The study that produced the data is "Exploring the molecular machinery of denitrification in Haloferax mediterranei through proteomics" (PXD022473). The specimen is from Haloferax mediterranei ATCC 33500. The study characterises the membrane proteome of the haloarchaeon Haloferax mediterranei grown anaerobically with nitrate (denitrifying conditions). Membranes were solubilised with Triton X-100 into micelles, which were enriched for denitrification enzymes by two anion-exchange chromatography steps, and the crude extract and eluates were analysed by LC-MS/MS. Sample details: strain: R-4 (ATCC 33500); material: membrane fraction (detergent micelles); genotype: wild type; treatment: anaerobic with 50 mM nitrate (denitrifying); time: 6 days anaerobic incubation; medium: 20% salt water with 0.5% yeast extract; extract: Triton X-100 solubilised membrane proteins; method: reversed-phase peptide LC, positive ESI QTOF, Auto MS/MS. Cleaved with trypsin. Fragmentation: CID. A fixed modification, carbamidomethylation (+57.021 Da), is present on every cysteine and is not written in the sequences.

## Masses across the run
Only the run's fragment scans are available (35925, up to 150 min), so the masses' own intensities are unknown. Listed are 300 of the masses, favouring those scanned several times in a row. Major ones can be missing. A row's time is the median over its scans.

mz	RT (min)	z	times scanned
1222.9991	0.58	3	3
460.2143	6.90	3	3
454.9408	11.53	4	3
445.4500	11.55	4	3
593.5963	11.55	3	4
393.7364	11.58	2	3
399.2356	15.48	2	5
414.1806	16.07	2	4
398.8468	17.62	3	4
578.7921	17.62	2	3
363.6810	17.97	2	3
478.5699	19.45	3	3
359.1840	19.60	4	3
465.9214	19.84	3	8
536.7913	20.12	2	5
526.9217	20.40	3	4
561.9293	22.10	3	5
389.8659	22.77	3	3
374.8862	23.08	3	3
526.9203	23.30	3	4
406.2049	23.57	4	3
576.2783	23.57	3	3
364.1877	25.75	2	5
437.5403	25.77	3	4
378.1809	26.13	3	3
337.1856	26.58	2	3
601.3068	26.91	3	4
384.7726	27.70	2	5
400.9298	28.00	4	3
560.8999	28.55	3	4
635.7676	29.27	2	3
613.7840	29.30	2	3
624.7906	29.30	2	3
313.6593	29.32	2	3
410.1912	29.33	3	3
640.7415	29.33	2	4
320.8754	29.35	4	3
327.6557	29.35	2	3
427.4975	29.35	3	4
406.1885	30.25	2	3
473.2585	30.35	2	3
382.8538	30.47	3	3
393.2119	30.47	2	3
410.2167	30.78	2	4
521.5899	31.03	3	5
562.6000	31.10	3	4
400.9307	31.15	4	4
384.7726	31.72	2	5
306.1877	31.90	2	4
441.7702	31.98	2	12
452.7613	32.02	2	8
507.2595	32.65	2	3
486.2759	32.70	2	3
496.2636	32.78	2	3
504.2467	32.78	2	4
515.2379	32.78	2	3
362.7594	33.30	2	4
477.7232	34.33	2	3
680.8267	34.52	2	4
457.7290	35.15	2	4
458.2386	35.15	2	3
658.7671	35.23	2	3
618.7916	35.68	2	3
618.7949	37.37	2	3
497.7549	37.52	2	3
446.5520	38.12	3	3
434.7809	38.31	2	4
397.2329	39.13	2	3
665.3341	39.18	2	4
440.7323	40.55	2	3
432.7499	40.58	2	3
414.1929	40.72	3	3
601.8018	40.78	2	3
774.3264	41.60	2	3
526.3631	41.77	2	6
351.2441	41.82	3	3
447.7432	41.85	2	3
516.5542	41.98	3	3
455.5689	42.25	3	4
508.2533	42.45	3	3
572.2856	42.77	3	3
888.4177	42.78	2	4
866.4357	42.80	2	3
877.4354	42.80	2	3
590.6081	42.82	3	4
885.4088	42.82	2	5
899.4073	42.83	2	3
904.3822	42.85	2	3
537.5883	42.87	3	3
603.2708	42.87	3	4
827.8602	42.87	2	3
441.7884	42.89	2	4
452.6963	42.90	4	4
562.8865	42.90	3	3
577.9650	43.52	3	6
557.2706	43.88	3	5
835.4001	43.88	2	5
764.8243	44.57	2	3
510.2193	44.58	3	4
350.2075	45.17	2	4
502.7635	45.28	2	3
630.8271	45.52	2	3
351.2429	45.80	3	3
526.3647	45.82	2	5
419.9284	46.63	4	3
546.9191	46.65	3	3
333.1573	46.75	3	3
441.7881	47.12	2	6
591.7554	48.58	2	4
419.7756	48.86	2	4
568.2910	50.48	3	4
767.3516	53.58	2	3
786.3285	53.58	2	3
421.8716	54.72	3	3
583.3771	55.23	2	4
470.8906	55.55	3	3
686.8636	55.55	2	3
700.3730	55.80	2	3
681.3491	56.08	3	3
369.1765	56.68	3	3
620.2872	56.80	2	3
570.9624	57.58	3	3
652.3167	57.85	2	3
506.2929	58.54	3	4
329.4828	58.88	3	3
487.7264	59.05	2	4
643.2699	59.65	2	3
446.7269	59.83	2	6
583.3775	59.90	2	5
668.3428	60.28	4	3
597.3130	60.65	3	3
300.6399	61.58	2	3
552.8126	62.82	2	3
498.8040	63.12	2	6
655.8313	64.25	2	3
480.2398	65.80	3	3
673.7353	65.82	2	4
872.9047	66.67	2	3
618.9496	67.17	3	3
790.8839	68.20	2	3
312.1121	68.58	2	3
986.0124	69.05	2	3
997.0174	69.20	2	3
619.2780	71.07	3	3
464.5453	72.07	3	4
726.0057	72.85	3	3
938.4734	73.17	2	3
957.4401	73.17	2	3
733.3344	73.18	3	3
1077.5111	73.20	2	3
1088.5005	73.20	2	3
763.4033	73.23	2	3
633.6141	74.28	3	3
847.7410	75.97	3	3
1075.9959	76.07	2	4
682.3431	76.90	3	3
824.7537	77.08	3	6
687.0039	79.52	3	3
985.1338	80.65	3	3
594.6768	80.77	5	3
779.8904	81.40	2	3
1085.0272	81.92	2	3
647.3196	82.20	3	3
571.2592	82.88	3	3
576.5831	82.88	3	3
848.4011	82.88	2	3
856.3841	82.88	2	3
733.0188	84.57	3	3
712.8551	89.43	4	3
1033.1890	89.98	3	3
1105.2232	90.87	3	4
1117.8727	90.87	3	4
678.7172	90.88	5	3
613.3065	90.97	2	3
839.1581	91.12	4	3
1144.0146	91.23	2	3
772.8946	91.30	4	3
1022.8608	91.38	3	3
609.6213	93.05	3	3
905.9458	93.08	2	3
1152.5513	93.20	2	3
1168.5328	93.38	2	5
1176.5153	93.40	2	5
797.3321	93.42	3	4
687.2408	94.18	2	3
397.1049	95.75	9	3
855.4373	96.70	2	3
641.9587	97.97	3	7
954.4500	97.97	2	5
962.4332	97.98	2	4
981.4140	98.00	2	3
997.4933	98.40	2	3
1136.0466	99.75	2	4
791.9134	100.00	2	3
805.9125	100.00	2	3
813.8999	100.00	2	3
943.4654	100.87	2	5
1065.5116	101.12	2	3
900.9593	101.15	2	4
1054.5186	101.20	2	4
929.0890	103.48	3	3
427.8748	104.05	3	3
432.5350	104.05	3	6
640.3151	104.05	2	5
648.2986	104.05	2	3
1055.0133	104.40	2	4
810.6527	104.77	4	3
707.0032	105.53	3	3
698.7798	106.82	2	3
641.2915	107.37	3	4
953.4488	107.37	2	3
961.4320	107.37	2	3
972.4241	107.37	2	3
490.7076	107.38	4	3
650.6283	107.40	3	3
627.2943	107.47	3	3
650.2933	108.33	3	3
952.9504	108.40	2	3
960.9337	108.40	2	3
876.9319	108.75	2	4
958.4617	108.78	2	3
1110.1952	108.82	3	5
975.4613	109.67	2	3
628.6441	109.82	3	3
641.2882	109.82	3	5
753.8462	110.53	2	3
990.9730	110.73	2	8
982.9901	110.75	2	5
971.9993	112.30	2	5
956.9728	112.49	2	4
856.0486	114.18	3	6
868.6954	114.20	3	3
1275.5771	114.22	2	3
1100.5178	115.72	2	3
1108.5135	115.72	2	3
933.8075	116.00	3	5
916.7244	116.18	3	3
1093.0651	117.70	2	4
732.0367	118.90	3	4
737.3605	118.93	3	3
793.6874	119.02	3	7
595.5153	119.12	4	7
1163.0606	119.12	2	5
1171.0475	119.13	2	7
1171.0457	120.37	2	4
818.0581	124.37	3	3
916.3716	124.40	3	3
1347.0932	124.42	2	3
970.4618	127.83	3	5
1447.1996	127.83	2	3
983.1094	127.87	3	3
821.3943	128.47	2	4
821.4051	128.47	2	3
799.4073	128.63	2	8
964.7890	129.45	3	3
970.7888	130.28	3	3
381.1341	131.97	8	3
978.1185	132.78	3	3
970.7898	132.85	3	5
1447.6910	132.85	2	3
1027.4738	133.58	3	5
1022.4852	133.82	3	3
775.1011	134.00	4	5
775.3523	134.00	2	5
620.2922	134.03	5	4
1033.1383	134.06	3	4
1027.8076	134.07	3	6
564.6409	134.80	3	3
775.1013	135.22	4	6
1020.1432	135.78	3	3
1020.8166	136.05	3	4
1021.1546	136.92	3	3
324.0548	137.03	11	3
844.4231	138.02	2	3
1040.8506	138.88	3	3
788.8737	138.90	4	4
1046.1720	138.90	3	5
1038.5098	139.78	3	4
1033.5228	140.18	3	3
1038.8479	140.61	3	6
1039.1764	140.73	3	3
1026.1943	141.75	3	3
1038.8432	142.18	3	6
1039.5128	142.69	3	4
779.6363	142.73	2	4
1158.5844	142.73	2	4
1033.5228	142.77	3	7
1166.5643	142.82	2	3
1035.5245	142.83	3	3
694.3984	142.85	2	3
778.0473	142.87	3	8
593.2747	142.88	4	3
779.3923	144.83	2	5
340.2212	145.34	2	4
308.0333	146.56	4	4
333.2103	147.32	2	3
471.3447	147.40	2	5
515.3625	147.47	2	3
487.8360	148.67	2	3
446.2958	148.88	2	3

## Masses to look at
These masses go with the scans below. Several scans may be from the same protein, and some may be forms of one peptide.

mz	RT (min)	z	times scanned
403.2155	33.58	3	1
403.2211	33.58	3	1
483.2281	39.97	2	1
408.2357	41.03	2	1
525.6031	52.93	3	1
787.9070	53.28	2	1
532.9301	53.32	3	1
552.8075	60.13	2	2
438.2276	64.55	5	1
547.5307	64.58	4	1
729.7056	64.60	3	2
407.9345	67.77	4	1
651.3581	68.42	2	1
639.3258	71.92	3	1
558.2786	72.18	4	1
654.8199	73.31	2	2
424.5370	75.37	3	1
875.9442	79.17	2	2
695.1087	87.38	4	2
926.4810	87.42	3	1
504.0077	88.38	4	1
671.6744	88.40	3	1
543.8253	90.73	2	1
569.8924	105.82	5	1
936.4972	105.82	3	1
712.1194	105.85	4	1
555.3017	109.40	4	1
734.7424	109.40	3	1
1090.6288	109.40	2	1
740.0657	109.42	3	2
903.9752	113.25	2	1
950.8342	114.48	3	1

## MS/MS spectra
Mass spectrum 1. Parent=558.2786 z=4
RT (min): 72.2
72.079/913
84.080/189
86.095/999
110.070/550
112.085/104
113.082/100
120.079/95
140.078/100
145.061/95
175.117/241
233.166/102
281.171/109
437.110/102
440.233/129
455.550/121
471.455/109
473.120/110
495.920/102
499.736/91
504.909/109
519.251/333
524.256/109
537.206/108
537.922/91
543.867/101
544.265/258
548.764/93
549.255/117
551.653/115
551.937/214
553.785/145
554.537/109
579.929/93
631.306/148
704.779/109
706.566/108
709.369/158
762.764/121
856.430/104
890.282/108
Top candidate: no peptide assigned

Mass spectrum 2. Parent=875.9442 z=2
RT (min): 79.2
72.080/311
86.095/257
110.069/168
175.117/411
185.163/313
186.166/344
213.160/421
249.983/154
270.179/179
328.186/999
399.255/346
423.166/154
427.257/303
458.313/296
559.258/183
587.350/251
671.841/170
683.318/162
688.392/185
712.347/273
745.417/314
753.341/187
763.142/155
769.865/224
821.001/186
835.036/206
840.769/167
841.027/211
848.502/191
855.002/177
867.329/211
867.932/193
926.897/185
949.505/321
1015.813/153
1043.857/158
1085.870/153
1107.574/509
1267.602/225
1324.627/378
Top candidate: VLDVGCGTGFGTEGLLR (0.99)
From: Methyltransferase domain-containing protein (menG, I3R1C4)
Interpreted peaks: {"328.186": "b3", "1107.574": "y11", "213.160": "b2", "175.117": "y1", "1324.627": "y13", "949.505": "y9", "745.417": "y7", "185.163": "a2", "72.080": "Imm-V", "427.257": "b4", "458.313": "y4", "712.347": "y14++", "86.095": "Imm-L/I", "587.350": "y5", "1267.602": "y12", "769.865": "y15++", "688.392": "y6", "683.318": "b7-H2O"}

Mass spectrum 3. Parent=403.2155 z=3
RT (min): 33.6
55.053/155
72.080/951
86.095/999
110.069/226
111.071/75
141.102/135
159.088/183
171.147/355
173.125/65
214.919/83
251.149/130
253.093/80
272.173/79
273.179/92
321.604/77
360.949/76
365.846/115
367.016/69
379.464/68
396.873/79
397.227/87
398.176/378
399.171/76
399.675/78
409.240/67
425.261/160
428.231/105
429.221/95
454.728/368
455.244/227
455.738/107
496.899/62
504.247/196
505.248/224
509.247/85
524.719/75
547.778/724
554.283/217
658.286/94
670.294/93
Top candidate: LWDRPDHIR (0.90)
From: Type I phosphodiesterase/nucleotide pyrophosphatase (HFX_1586, I3R4Y2)
Interpreted peaks: {"86.095": "Imm-L/I", "547.778": "y8++", "110.069": "Imm-H", "554.283": "b4-NH3", "425.261": "y3", "397.227": "y6++", "272.173": "a2"}

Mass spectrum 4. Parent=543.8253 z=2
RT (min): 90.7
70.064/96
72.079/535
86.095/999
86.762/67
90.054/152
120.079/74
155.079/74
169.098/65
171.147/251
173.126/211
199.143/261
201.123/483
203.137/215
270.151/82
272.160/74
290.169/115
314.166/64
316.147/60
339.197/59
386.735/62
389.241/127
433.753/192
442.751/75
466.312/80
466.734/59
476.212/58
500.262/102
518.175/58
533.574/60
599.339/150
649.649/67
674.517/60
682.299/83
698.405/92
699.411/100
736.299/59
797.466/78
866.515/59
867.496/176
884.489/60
Top candidate: VVDTLGLVSLA (0.99)
From: Type I phosphodiesterase/nucleotide pyrophosphatase (HFX_1586, I3R4Y2)
Interpreted peaks: {"86.095": "Imm-L/I", "72.079": "Imm-V", "201.123": "int. SL", "199.143": "b2", "171.147": "a2", "203.137": "y2", "173.126": "int. SL-CO", "90.054": "y1", "389.241": "y4", "290.169": "y3", "698.405": "b7", "797.466": "b8", "272.160": "y3-H2O", "314.166": "b3", "316.147": "int. VDT"}

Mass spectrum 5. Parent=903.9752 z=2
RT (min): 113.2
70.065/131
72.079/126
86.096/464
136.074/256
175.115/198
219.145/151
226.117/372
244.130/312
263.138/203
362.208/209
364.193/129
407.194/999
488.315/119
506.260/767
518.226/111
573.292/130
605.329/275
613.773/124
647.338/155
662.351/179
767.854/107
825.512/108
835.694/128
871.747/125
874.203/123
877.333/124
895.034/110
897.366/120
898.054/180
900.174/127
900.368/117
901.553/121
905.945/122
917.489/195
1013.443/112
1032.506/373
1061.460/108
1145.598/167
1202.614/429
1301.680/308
Top candidate: [Carbamyl]-TVYVVGLDGADWSLLR (0.90)
From: Type I phosphodiesterase/nucleotide pyrophosphatase (HFX_1586, I3R4Y2)
Interpreted peaks: {"407.194": "b3", "506.260": "b4", "86.096": "Imm-L/I", "1202.614": "y11", "1032.506": "y9", "226.117": "b2-H2O", "244.130": "b2", "1301.680": "y12", "605.329": "b5", "136.074": "Imm-Y", "362.208": "int. VYV", "263.138": "int. VY", "917.489": "y8", "662.351": "b6", "1145.598": "y10", "573.292": "y10++", "72.079": "Imm-V", "488.315": "y4"}

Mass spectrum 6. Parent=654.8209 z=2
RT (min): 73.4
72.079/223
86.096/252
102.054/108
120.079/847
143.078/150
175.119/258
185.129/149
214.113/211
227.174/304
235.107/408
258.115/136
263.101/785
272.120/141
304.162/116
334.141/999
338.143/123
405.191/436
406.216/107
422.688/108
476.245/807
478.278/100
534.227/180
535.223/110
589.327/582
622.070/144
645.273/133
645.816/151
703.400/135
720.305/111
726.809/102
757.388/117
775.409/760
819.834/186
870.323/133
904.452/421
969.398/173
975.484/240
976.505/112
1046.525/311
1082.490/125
Top candidate: FDAAEWLATER (0.90)
From: Type I phosphodiesterase/nucleotide pyrophosphatase (HFX_1586, I3R4Y2)
Interpreted peaks: {"334.141": "b3", "120.079": "Imm-F", "476.245": "y4", "263.101": "b2", "775.409": "y6", "589.327": "y5", "904.452": "y7", "235.107": "a2", "1046.525": "y9", "175.119": "y1", "86.096": "Imm-L/I", "975.484": "y8", "534.227": "b5", "645.816": "p-H2O++", "185.129": "int. LA", "757.388": "y6-H2O", "304.162": "y2", "720.305": "b6", "102.054": "Imm-E"}

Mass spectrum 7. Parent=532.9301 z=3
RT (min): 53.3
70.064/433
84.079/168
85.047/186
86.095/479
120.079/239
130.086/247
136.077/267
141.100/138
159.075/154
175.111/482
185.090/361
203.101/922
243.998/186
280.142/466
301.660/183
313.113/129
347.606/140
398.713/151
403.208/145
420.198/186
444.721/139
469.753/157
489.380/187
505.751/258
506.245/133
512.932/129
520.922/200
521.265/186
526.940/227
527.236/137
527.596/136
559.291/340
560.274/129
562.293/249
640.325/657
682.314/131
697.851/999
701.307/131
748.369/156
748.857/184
Top candidate: unidentified

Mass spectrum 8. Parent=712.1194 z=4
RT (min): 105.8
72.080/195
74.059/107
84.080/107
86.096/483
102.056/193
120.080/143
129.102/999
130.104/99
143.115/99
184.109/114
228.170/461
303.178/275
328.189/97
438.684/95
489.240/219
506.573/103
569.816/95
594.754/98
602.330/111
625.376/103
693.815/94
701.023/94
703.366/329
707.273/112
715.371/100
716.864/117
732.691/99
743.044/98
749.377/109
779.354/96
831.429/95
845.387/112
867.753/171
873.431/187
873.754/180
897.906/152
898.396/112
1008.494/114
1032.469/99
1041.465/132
Top candidate: VKPNLVLSEASPDELIAEAQTLADQR with a potassium ion in place of a proton (+37.956 Da); the site is not settled (0.40)
From: Type I phosphodiesterase/nucleotide pyrophosphatase (HFX_1586, I3R4Y2), if the peptide is right
Interpreted peaks: {"86.096": "Imm-L/I", "228.170": "b2", "703.366": "y6", "303.178": "y2", "489.240": "y4", "72.080": "Imm-V", "102.056": "Imm-E", "897.906": "y16++", "1041.465": "y19++", "845.387": "y15-H2O++", "602.330": "y5", "74.059": "Imm-T", "84.080": "Imm-K-NH3", "1032.469": "y19-H2O++", "569.816": "b11++", "831.429": "y7"}

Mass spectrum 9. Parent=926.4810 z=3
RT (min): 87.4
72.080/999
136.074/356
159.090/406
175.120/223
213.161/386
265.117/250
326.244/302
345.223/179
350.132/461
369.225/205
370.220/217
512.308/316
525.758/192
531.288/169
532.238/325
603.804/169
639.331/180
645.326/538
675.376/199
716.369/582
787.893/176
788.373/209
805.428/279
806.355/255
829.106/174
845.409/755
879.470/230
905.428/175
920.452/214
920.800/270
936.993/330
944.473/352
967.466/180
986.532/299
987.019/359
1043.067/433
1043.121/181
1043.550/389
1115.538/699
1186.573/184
Top candidate: EYWDVLVDAGVKPGVVNMPTTHPPR (0.90)
From: Type I phosphodiesterase/nucleotide pyrophosphatase (HFX_1586, I3R4Y2)
Interpreted peaks: {"72.080": "Imm-V", "1043.067": "y20++", "159.090": "Imm-W", "136.074": "Imm-Y", "936.993": "y18++", "986.532": "y19++", "805.428": "y7", "920.800": "p-NH3+++", "265.117": "a2", "879.470": "y17++", "175.120": "y1", "920.452": "p-H2O+++", "788.373": "b6-H2O", "369.225": "y3", "525.758": "y9++", "905.428": "b7", "829.106": "y23+++"}

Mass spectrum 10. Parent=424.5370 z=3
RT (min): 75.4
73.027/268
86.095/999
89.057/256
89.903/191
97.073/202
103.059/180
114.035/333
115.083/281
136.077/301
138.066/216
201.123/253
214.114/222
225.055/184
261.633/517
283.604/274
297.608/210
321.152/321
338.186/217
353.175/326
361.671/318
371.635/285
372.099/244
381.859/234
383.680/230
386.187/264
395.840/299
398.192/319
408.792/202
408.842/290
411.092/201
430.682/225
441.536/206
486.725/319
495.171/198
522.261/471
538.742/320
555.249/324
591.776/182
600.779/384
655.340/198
Top candidate: unidentified

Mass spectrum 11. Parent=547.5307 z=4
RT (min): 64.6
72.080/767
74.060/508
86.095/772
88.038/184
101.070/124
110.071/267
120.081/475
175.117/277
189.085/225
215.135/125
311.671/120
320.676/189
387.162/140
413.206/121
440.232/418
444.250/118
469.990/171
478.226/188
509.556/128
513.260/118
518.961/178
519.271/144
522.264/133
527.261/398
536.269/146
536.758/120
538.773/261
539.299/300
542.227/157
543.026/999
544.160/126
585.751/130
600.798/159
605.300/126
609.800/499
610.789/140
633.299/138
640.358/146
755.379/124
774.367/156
Top candidate: DRDFVHTTVFITDTVQHR (0.99)
From: Type I phosphodiesterase/nucleotide pyrophosphatase (HFX_1586, I3R4Y2)
Interpreted peaks: {"543.026": "p-H2O++++", "86.095": "Imm-L/I", "72.080": "Imm-V", "74.060": "Imm-T", "609.800": "b10++", "120.081": "Imm-F", "440.232": "y3", "527.261": "b9-H2O++", "539.299": "y4", "175.117": "y1", "110.071": "Imm-H", "320.676": "y5++", "478.226": "b8-NH3++", "88.038": "a1", "600.798": "b10-H2O++", "774.367": "b13++", "640.358": "y5", "536.269": "b9++", "387.162": "b3", "633.299": "b5", "605.300": "a5", "755.379": "y6", "101.070": "Imm-Q", "311.671": "y5-H2O++"}

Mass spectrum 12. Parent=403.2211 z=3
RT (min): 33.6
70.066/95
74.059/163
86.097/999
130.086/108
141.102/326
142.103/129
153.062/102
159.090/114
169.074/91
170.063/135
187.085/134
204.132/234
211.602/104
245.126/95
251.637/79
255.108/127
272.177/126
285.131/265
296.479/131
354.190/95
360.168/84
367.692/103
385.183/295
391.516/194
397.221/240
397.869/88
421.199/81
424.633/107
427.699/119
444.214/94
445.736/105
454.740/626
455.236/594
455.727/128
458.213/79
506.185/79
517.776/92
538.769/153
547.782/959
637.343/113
Top candidate: LWDRPDHIR (0.90)
From: Type I phosphodiesterase/nucleotide pyrophosphatase (HFX_1586, I3R4Y2)
Interpreted peaks: {"86.097": "Imm-L/I", "547.782": "y8++", "454.740": "y7++", "397.221": "y6++", "538.769": "y8-H2O++", "272.177": "a2", "159.090": "Imm-W", "637.343": "y5", "445.736": "y7-H2O++", "70.066": "Imm-P", "458.213": "int. WDR"}

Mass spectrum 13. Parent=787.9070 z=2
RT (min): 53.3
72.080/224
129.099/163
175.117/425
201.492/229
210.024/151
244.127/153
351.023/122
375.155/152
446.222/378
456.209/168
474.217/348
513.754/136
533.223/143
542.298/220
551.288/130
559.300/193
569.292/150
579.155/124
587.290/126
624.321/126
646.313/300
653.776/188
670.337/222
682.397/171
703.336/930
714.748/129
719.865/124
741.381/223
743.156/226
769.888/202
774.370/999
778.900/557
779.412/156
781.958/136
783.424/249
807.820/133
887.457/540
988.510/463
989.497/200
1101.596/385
Top candidate: TTDGVLTIAGSPASER (0.99)
From: Type I phosphodiesterase/nucleotide pyrophosphatase (HFX_1586, I3R4Y2)
Interpreted peaks: {"774.370": "y8", "703.336": "y7", "778.900": "p-H2O++", "887.457": "y9", "988.510": "y10", "175.117": "y1", "1101.596": "y11", "446.222": "a5", "474.217": "b5", "646.313": "y6", "783.424": "b8-H2O", "72.080": "Imm-V", "670.337": "b7-H2O", "542.298": "y11-H2O++", "456.209": "b5-H2O", "375.155": "b4", "569.292": "b6-H2O", "551.288": "y11++"}

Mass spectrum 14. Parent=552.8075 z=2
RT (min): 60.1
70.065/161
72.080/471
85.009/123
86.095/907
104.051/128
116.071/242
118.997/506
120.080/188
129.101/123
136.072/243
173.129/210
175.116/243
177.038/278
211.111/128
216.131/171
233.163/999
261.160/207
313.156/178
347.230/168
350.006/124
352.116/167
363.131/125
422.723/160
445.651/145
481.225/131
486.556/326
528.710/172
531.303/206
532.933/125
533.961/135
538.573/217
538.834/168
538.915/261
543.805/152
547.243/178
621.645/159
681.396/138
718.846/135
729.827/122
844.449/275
Top candidate: LFYK[Carbamyl]YLSK (0.25)
From: Methyltransferase domain-containing protein (menG, I3R1C4), if the peptide is right
Interpreted peaks: {"233.163": "a2", "86.095": "Imm-L/I", "844.449": "y6", "261.160": "b2", "120.080": "Imm-F", "216.131": "y2-H2O", "347.230": "y3", "543.805": "p-H2O++", "681.396": "y5", "129.101": "y1-H2O"}

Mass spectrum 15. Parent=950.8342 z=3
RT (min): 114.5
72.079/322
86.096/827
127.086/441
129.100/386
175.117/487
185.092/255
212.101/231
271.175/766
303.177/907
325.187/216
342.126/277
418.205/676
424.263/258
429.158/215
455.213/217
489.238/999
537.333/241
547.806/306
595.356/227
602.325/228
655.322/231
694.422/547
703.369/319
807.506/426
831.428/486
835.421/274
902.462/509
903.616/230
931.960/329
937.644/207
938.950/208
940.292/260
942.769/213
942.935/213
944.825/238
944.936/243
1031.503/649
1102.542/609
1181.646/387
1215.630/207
Top candidate: [Carbamyl]-VKPNLVLSEASPDELIAEAQTLADQR (0.70); VK[Carbamyl]PNLVLSEASPDELIAEAQTLADQR (0.20)
The peaks do not settle the modification site.
From: Type I phosphodiesterase/nucleotide pyrophosphatase (HFX_1586, I3R4Y2)
Interpreted peaks (best match): {"489.238": "y4", "303.177": "y2", "86.096": "Imm-L/I", "271.175": "b2", "418.205": "y3", "1031.503": "y9", "1102.542": "y10", "694.422": "b6", "902.462": "y8", "175.117": "y1", "831.428": "y7", "127.086": "b2-H2O++", "807.506": "b7", "1181.646": "b11", "72.079": "Imm-V", "703.369": "y6", "547.806": "b10++", "342.126": "int. PDE", "835.421": "y15++", "185.092": "int. SP", "944.825": "p-H2O+++", "212.101": "int. PN", "602.325": "y5", "595.356": "b5", "455.213": "int. PDEL", "325.187": "int. PNL", "429.158": "int. SPDE", "1215.630": "y11"}

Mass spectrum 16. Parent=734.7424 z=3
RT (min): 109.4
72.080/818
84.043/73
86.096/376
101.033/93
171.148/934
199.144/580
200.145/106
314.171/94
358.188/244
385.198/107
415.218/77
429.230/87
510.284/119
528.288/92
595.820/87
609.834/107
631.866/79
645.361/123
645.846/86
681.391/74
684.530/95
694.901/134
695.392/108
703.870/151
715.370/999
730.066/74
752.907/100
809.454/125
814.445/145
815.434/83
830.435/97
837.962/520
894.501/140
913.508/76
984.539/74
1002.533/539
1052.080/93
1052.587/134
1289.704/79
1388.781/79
Top candidate: none found

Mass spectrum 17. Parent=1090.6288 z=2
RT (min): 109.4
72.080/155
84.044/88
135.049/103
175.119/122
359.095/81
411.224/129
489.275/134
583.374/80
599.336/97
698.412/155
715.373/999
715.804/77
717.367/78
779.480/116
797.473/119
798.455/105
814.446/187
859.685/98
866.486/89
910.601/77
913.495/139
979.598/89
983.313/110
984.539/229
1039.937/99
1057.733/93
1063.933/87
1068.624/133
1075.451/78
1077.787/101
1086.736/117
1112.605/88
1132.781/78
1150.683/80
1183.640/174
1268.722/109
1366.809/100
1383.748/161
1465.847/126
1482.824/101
Compared with scan 4, this peptide measures about 1093.61 Da heavier. Shared peaks include scan 4's b7 and b8. Moved by the same mass: scan 4's y1 to 1183.640 (y11 here), y3 to 1383.748 (y13 here), y4 to 1482.824 (y14 here).
Top candidate: VVDTLGLVSLAQAVVPESVQR (0.90)
From: Type I phosphodiesterase/nucleotide pyrophosphatase (HFX_1586, I3R4Y2)
Interpreted peaks: {"715.373": "y6", "984.539": "y9", "814.446": "y7", "1183.640": "y11", "1383.748": "y13", "72.080": "Imm-V", "698.412": "b7", "913.495": "y8", "489.275": "y4", "1068.624": "b11", "1465.847": "b15", "175.119": "y1", "797.473": "b8", "779.480": "b8-H2O", "798.455": "y15++", "1482.824": "y14", "1366.809": "b14", "979.598": "b10-H2O", "866.486": "b9-H2O", "1112.605": "y10", "84.044": "Imm-E-H2O"}

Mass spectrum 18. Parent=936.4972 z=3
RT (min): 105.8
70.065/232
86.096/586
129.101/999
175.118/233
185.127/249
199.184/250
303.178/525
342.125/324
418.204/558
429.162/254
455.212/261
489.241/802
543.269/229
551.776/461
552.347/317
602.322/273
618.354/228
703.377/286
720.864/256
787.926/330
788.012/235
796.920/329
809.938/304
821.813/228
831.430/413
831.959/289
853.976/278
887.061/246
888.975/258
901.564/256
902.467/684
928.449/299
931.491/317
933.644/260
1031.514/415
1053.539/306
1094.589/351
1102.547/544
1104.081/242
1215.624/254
Top candidate: VKPNLVLSEASPDELIAEAQTLADQR (0.98)
From: Type I phosphodiesterase/nucleotide pyrophosphatase (HFX_1586, I3R4Y2)
Interpreted peaks: {"489.241": "y4", "902.467": "y8", "86.096": "Imm-L/I", "418.204": "y3", "1102.547": "y10", "303.178": "y2", "551.776": "y10++", "1031.514": "y9", "831.430": "y7", "1094.589": "b21-H2O++", "787.926": "b15-H2O++", "796.920": "b15++", "552.347": "b5", "703.377": "y6", "602.322": "y5", "455.212": "int. PDEL", "888.975": "b17++", "720.864": "y13-NH3++", "429.162": "int. SPDE", "1215.624": "y11", "185.127": "int. IA", "175.118": "y1", "70.065": "Imm-P", "543.269": "y10-NH3++", "618.354": "b12++"}

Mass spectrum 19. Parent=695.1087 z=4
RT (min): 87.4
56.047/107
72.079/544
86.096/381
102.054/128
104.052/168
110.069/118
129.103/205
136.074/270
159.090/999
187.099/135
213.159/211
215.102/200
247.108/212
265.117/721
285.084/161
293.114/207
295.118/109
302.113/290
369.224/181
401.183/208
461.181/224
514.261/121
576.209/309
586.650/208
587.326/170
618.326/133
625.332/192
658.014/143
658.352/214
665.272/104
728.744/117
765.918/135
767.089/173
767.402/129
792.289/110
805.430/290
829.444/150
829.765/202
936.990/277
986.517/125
Same neutral mass as scan 9, at another charge and at about the same time. The peaks in common include scan 9's y3, y7, y18++ and y19++.
Top candidate: EYWDVLVDAGVKPGVVNMPTTHPPR (0.90)
From: Type I phosphodiesterase/nucleotide pyrophosphatase (HFX_1586, I3R4Y2)
Interpreted peaks: {"159.090": "Imm-W", "265.117": "a2", "72.079": "Imm-V", "86.096": "Imm-L/I", "576.209": "b4-H2O", "302.113": "int. WD", "805.430": "y7", "936.990": "y18++", "136.074": "Imm-Y", "461.181": "b3-H2O", "658.352": "y19+++ M+1", "213.159": "int. VL", "586.650": "y17+++", "401.183": "int. WDV", "293.114": "b2", "215.102": "int. DV", "369.224": "y3", "767.089": "y22+++", "104.052": "Imm-M", "658.014": "y19+++", "765.918": "y14++", "102.054": "a1", "986.517": "y19++", "110.069": "Imm-H", "728.744": "y21+++"}

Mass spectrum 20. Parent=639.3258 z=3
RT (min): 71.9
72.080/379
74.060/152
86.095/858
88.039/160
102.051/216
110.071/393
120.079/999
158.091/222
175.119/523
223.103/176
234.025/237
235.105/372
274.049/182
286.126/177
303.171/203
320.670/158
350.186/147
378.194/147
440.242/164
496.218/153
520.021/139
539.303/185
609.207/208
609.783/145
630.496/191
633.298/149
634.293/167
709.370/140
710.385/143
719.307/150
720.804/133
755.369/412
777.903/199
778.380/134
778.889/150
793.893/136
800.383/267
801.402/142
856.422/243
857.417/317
Compared with scan 11, this peptide measures about 271.14 Da lighter. Recurring here: that scan's y1, y3, y4 and y6.
Top candidate: DFVHTTVFITDTVQHR (0.99)
From: Type I phosphodiesterase/nucleotide pyrophosphatase (HFX_1586, I3R4Y2)
Interpreted peaks: {"120.079": "Imm-F", "86.095": "Imm-L/I", "175.119": "y1", "755.369": "y6", "110.071": "Imm-H", "72.080": "Imm-V", "235.105": "a2", "800.383": "b7", "856.422": "y7", "158.091": "y1-NH3", "777.903": "y13++", "539.303": "y4", "440.242": "y3", "88.039": "a1", "74.060": "Imm-T", "378.194": "y6++", "709.370": "y12++", "793.893": "b14-H2O++"}

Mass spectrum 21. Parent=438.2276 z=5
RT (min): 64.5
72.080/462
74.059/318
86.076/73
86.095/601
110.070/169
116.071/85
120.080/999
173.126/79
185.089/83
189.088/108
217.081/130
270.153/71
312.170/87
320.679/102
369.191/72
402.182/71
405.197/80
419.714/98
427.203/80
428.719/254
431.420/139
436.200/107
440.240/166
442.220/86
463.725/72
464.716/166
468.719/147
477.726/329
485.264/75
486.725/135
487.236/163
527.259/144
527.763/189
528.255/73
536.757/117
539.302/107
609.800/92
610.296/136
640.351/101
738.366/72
Same neutral mass as scan 11, in a different charge state and at about the same time. Recurring here: scan 11's b10++, y3, y4, y5 and y5++.
Top candidate: DRDFVHTTVFITDTVQHR (0.90)
From: Type I phosphodiesterase/nucleotide pyrophosphatase (HFX_1586, I3R4Y2)
Interpreted peaks: {"120.080": "Imm-F", "86.095": "Imm-L/I", "72.080": "Imm-V", "477.726": "b8-H2O++", "74.059": "Imm-T", "428.719": "y7++", "527.763": "b9-H2O++ M+1", "110.070": "Imm-H", "440.240": "y3", "527.259": "b9-H2O++", "610.296": "b10++ M+1", "486.725": "b8++", "217.081": "int. TD", "189.088": "int. TD-CO", "539.302": "y4", "436.200": "b7++", "320.679": "y5++", "640.351": "y5", "419.714": "y7-H2O++", "609.800": "b10++", "312.170": "y5-NH3++", "427.203": "b7-H2O++", "485.264": "y8++", "369.191": "y6-H2O++", "738.366": "y6-NH3", "270.153": "y4++"}

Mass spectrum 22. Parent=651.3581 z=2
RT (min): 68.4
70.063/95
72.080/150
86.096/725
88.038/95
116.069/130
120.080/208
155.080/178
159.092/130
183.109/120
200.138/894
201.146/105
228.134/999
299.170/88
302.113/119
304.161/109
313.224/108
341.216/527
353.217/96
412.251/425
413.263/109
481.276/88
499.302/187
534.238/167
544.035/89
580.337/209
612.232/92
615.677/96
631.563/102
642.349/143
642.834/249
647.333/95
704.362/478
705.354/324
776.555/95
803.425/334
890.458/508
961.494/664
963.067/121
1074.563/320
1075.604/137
Top candidate: NLLASVGLTEER (0.99)
From: Type I phosphodiesterase/nucleotide pyrophosphatase (HFX_1586, I3R4Y2)
Interpreted peaks: {"228.134": "b2", "200.138": "a2", "86.096": "Imm-L/I", "961.494": "y9", "341.216": "b3", "890.458": "y8", "704.362": "y6", "412.251": "b4", "803.425": "y7", "1074.563": "y10", "642.834": "p-NH3++", "580.337": "b6-H2O", "72.080": "Imm-V", "642.349": "p-H2O++", "304.161": "y2", "313.224": "a3", "647.333": "y5", "481.276": "b5-H2O"}

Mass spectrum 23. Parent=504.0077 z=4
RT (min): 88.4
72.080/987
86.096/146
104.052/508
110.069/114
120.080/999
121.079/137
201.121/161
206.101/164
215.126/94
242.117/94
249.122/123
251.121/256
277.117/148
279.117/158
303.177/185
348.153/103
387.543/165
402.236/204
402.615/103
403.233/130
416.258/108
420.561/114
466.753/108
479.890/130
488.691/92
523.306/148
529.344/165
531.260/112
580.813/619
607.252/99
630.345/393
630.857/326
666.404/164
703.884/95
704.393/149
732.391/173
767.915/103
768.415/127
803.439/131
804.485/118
Top candidate: MFEAAGFVDIEHHILQR (0.99)
From: Methyltransferase domain-containing protein (menG, I3R1C4)
Interpreted peaks: {"120.080": "Imm-F", "72.080": "Imm-V", "580.813": "y9++", "104.052": "Imm-M", "630.345": "y10++", "251.121": "a2", "402.236": "y6++", "303.177": "y2", "732.391": "y12++", "387.543": "y9+++", "529.344": "y4", "666.404": "y5", "279.117": "b2", "277.117": "int. FE", "523.306": "y8++", "86.096": "Imm-L/I", "803.439": "y14++", "768.415": "y13++ M+1", "249.122": "int. FE-CO", "420.561": "y10+++", "110.069": "Imm-H", "466.753": "y7++", "416.258": "y3", "767.915": "y13++", "348.153": "int. FEA", "607.252": "b6", "703.884": "y11++"}

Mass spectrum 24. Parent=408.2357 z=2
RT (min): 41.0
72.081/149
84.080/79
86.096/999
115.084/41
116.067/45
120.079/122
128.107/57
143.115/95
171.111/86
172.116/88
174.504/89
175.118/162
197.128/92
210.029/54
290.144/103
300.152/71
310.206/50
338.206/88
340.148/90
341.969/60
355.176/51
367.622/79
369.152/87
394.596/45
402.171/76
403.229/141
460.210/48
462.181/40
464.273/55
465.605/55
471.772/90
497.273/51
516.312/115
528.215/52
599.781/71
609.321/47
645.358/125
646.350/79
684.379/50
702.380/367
Top candidate: LGELLDR (0.99)
From: Type I phosphodiesterase/nucleotide pyrophosphatase (HFX_1586, I3R4Y2)
Interpreted peaks: {"86.096": "Imm-L/I", "702.380": "y6", "175.118": "y1", "403.229": "y3", "645.358": "y5", "516.312": "y4", "290.144": "y2", "171.111": "b2", "300.152": "b3", "684.379": "y6-H2O"}

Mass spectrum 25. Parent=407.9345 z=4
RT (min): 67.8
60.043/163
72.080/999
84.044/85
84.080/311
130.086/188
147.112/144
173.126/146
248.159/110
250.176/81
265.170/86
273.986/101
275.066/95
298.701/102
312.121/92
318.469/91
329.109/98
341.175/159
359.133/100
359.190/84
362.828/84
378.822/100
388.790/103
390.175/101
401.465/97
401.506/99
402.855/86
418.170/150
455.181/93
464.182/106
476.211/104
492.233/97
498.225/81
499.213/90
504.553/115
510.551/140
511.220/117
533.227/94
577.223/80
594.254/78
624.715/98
Top candidate: VSIQDAAIDWDETK plus a calcium ion in place of two protons (+37.947 Da), site not determined (0.40)
From: Type I phosphodiesterase/nucleotide pyrophosphatase (HFX_1586, I3R4Y2), if the peptide is right
Interpreted peaks: {"72.080": "Imm-V", "84.080": "Imm-K-NH3", "130.086": "y1-NH3", "60.043": "Imm-S", "147.112": "y1", "248.159": "y2", "464.182": "y7-NH3++", "492.233": "y4", "84.044": "Imm-E-H2O", "359.190": "y3-H2O"}

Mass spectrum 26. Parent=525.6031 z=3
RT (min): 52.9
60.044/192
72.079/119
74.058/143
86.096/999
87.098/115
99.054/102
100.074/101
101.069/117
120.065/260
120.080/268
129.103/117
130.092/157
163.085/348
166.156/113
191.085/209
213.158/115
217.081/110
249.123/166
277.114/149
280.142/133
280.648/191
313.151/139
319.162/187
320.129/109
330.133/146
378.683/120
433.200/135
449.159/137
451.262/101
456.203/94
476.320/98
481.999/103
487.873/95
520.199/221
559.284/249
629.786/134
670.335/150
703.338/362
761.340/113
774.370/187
Top candidate: TTDGVLTIAGSPASER (0.60)
From: Type I phosphodiesterase/nucleotide pyrophosphatase (HFX_1586, I3R4Y2), if the peptide is right
Interpreted peaks: {"86.096": "Imm-L/I", "703.338": "y7", "559.284": "y5", "60.044": "Imm-S", "774.370": "y8", "670.335": "b7-H2O", "313.151": "int. AGSP", "280.142": "y5++", "378.683": "y8-H2O++", "72.079": "Imm-V", "87.098": "Imm-L/I M+1", "456.203": "b5-H2O"}

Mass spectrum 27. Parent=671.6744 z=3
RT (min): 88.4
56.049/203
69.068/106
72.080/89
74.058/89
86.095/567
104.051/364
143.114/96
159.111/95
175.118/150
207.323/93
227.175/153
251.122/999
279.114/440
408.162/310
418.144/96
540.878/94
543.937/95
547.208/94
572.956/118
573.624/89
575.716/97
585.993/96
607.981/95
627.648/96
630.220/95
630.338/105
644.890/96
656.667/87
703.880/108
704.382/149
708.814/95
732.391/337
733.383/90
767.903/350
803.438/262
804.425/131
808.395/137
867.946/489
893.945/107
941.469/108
Same neutral mass as scan 23, in a different charge state and at about the same time. The peaks in common include scan 23's b2, y10++, y11++, y12++, y13++ and y14++.
Top candidate: MFEAAGFVDIEHHILQR (0.99)
From: Methyltransferase domain-containing protein (menG, I3R1C4)
Interpreted peaks: {"251.122": "a2", "86.095": "Imm-L/I", "867.946": "y15++", "279.114": "b2", "104.051": "Imm-M", "767.903": "y13++", "732.391": "y12++", "408.162": "b3", "803.438": "y14++", "227.175": "int. IL", "175.118": "y1", "704.382": "y11++ M+1", "703.880": "y11++", "941.469": "y16++", "630.338": "y10++", "72.080": "Imm-V"}

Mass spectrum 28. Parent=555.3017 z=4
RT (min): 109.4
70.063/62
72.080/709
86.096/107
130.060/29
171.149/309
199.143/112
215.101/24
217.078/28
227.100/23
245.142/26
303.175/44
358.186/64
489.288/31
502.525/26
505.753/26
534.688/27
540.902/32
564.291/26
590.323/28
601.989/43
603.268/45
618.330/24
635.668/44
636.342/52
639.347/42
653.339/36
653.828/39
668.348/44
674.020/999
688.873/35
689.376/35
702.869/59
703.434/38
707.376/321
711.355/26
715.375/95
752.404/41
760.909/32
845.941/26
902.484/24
Top candidate: not identified

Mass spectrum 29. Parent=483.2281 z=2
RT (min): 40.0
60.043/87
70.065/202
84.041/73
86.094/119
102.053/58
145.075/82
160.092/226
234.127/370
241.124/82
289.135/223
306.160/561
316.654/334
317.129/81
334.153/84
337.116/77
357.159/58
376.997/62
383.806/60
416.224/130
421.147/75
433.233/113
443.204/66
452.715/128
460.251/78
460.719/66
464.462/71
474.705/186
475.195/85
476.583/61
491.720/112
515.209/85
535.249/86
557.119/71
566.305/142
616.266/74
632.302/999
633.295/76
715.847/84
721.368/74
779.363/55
Top candidate: WFPSESGR (0.90)
From: Type I phosphodiesterase/nucleotide pyrophosphatase (HFX_1586, I3R4Y2)
Interpreted peaks: {"632.302": "y6", "306.160": "a2", "316.654": "y6++", "70.065": "Imm-P", "60.043": "Imm-S", "535.249": "y5", "334.153": "b2", "779.363": "y7"}

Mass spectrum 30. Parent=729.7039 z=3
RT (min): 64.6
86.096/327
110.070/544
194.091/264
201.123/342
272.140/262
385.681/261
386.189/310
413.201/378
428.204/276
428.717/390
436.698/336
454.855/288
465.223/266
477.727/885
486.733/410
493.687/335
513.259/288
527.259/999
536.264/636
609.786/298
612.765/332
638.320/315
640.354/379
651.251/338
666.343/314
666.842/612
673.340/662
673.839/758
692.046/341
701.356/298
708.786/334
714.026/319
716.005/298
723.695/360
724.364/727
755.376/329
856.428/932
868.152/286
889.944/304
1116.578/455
The same neutral mass as scan 11, at another charge and at about the same time. The peaks in common include scan 11's b9++, y5 and y6.
Top candidate: DRDFVHTTVFITDTVQHR (0.90)
From: Type I phosphodiesterase/nucleotide pyrophosphatase (HFX_1586, I3R4Y2)
Interpreted peaks: {"527.259": "b9-H2O++", "856.428": "y7", "477.727": "b8-H2O++", "536.264": "b9++", "110.070": "Imm-H", "1116.578": "y9", "486.733": "b8++", "428.717": "y7++", "640.354": "y5", "723.695": "p-H2O+++", "201.123": "int. TV", "755.376": "y6", "86.096": "Imm-L/I", "666.343": "b11++", "272.140": "b2", "385.681": "b6++"}

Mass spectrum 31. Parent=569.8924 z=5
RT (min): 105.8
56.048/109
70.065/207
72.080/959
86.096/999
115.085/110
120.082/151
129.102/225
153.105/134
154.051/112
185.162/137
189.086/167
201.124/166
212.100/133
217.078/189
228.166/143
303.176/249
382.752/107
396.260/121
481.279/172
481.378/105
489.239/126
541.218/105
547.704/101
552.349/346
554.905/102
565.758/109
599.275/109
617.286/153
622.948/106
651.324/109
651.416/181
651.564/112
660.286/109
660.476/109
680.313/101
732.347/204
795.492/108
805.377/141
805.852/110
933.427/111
Top candidate: VKPNLVLSEASPDELIAEAQTLADQR with a calcium ion in place of two protons (+37.947 Da); the site is not settled (0.40)
From: Type I phosphodiesterase/nucleotide pyrophosphatase (HFX_1586, I3R4Y2), if the peptide is right
Interpreted peaks: {"86.096": "Imm-L/I", "72.080": "Imm-V", "552.349": "b5", "303.176": "y2", "70.065": "Imm-P", "651.416": "b6", "201.124": "int. LS", "212.100": "int. PN", "489.239": "y4", "933.427": "y17++", "382.752": "b7++"}

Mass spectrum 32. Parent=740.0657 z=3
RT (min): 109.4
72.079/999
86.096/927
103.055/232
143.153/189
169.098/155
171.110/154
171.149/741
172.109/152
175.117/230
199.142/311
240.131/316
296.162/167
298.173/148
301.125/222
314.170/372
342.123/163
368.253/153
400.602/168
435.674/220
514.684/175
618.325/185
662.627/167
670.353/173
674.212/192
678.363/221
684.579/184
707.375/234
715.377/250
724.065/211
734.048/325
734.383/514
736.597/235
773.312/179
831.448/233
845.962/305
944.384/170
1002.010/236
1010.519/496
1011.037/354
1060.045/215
Top candidate: not identified

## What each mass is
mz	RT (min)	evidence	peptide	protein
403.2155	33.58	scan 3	LWDRPDHIR	Type I phosphodiesterase/nucleotide pyrophosphatase (I3R4Y2)
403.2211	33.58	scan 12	LWDRPDHIR	Type I phosphodiesterase/nucleotide pyrophosphatase (I3R4Y2)
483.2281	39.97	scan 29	WFPSESGR	Type I phosphodiesterase/nucleotide pyrophosphatase (I3R4Y2)
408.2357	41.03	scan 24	LGELLDR	Type I phosphodiesterase/nucleotide pyrophosphatase (I3R4Y2)
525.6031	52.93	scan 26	TTDGVLTIAGSPASER (uncertain)	Type I phosphodiesterase/nucleotide pyrophosphatase (I3R4Y2), if the peptide is right
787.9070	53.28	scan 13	TTDGVLTIAGSPASER	Type I phosphodiesterase/nucleotide pyrophosphatase (I3R4Y2)
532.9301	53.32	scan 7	unknown	-
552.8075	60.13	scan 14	LFYK[Carbamyl]YLSK (only a guess)	menG, if the peptide is right
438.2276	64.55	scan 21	DRDFVHTTVFITDTVQHR	Type I phosphodiesterase/nucleotide pyrophosphatase (I3R4Y2)
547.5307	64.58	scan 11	DRDFVHTTVFITDTVQHR	Type I phosphodiesterase/nucleotide pyrophosphatase (I3R4Y2)
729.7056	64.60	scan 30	DRDFVHTTVFITDTVQHR	Type I phosphodiesterase/nucleotide pyrophosphatase (I3R4Y2)
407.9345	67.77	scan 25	VSIQDAAIDWDETK and a calcium ion in place of two protons (+37.947 Da), position not fixed by the fragments (only a guess)	Type I phosphodiesterase/nucleotide pyrophosphatase (I3R4Y2), if the peptide is right
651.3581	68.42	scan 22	NLLASVGLTEER	Type I phosphodiesterase/nucleotide pyrophosphatase (I3R4Y2)
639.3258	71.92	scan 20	DFVHTTVFITDTVQHR	Type I phosphodiesterase/nucleotide pyrophosphatase (I3R4Y2)
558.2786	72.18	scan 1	unknown	-
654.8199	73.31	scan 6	FDAAEWLATER	Type I phosphodiesterase/nucleotide pyrophosphatase (I3R4Y2)
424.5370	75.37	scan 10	unknown	-
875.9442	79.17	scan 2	VLDVGCGTGFGTEGLLR	menG
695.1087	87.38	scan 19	EYWDVLVDAGVKPGVVNMPTTHPPR	Type I phosphodiesterase/nucleotide pyrophosphatase (I3R4Y2)
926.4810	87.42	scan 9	EYWDVLVDAGVKPGVVNMPTTHPPR	Type I phosphodiesterase/nucleotide pyrophosphatase (I3R4Y2)
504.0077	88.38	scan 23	MFEAAGFVDIEHHILQR	menG
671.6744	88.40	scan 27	MFEAAGFVDIEHHILQR	menG
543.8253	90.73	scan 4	VVDTLGLVSLA	Type I phosphodiesterase/nucleotide pyrophosphatase (I3R4Y2)
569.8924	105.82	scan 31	VKPNLVLSEASPDELIAEAQTLADQR with a calcium ion in place of two protons (+37.947 Da) (unlocalised) (only a guess)	Type I phosphodiesterase/nucleotide pyrophosphatase (I3R4Y2), if the peptide is right
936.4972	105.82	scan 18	VKPNLVLSEASPDELIAEAQTLADQR	Type I phosphodiesterase/nucleotide pyrophosphatase (I3R4Y2)
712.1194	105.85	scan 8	VKPNLVLSEASPDELIAEAQTLADQR and a potassium ion in place of a proton (+37.956 Da), position not fixed by the fragments (only a guess)	Type I phosphodiesterase/nucleotide pyrophosphatase (I3R4Y2), if the peptide is right
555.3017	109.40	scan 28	unknown	-
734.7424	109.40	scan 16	unknown	-
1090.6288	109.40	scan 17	VVDTLGLVSLAQAVVPESVQR	Type I phosphodiesterase/nucleotide pyrophosphatase (I3R4Y2)
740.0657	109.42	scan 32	unknown	-
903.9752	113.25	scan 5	[Carbamyl]-TVYVVGLDGADWSLLR	Type I phosphodiesterase/nucleotide pyrophosphatase (I3R4Y2)
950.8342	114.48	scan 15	[Carbamyl]-VKPNLVLSEASPDELIAEAQTLADQR (site uncertain)	Type I phosphodiesterase/nucleotide pyrophosphatase (I3R4Y2)

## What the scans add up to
- Scans 2, 23 and 27: 2 peptides of Methyltransferase domain-containing protein (menG, I3R1C4). These scans cover residues 49-65 and 174-190 of its 208 residues. Scan 14 may belong here too.
- Scans 3, 4, 5, 6, 9, 11, 12, 13, 15, 17, 18, 19, 20, 21, 22, 24, 29 and 30: 13 peptides of Type I phosphodiesterase/nucleotide pyrophosphatase (HFX_1586, I3R4Y2). These scans cover residues 2-17, 91-131, 153-216, 226-232, 274-285 and 289-317 of its 517 residues. Scans 8, 25, 26 and 31 may belong here too.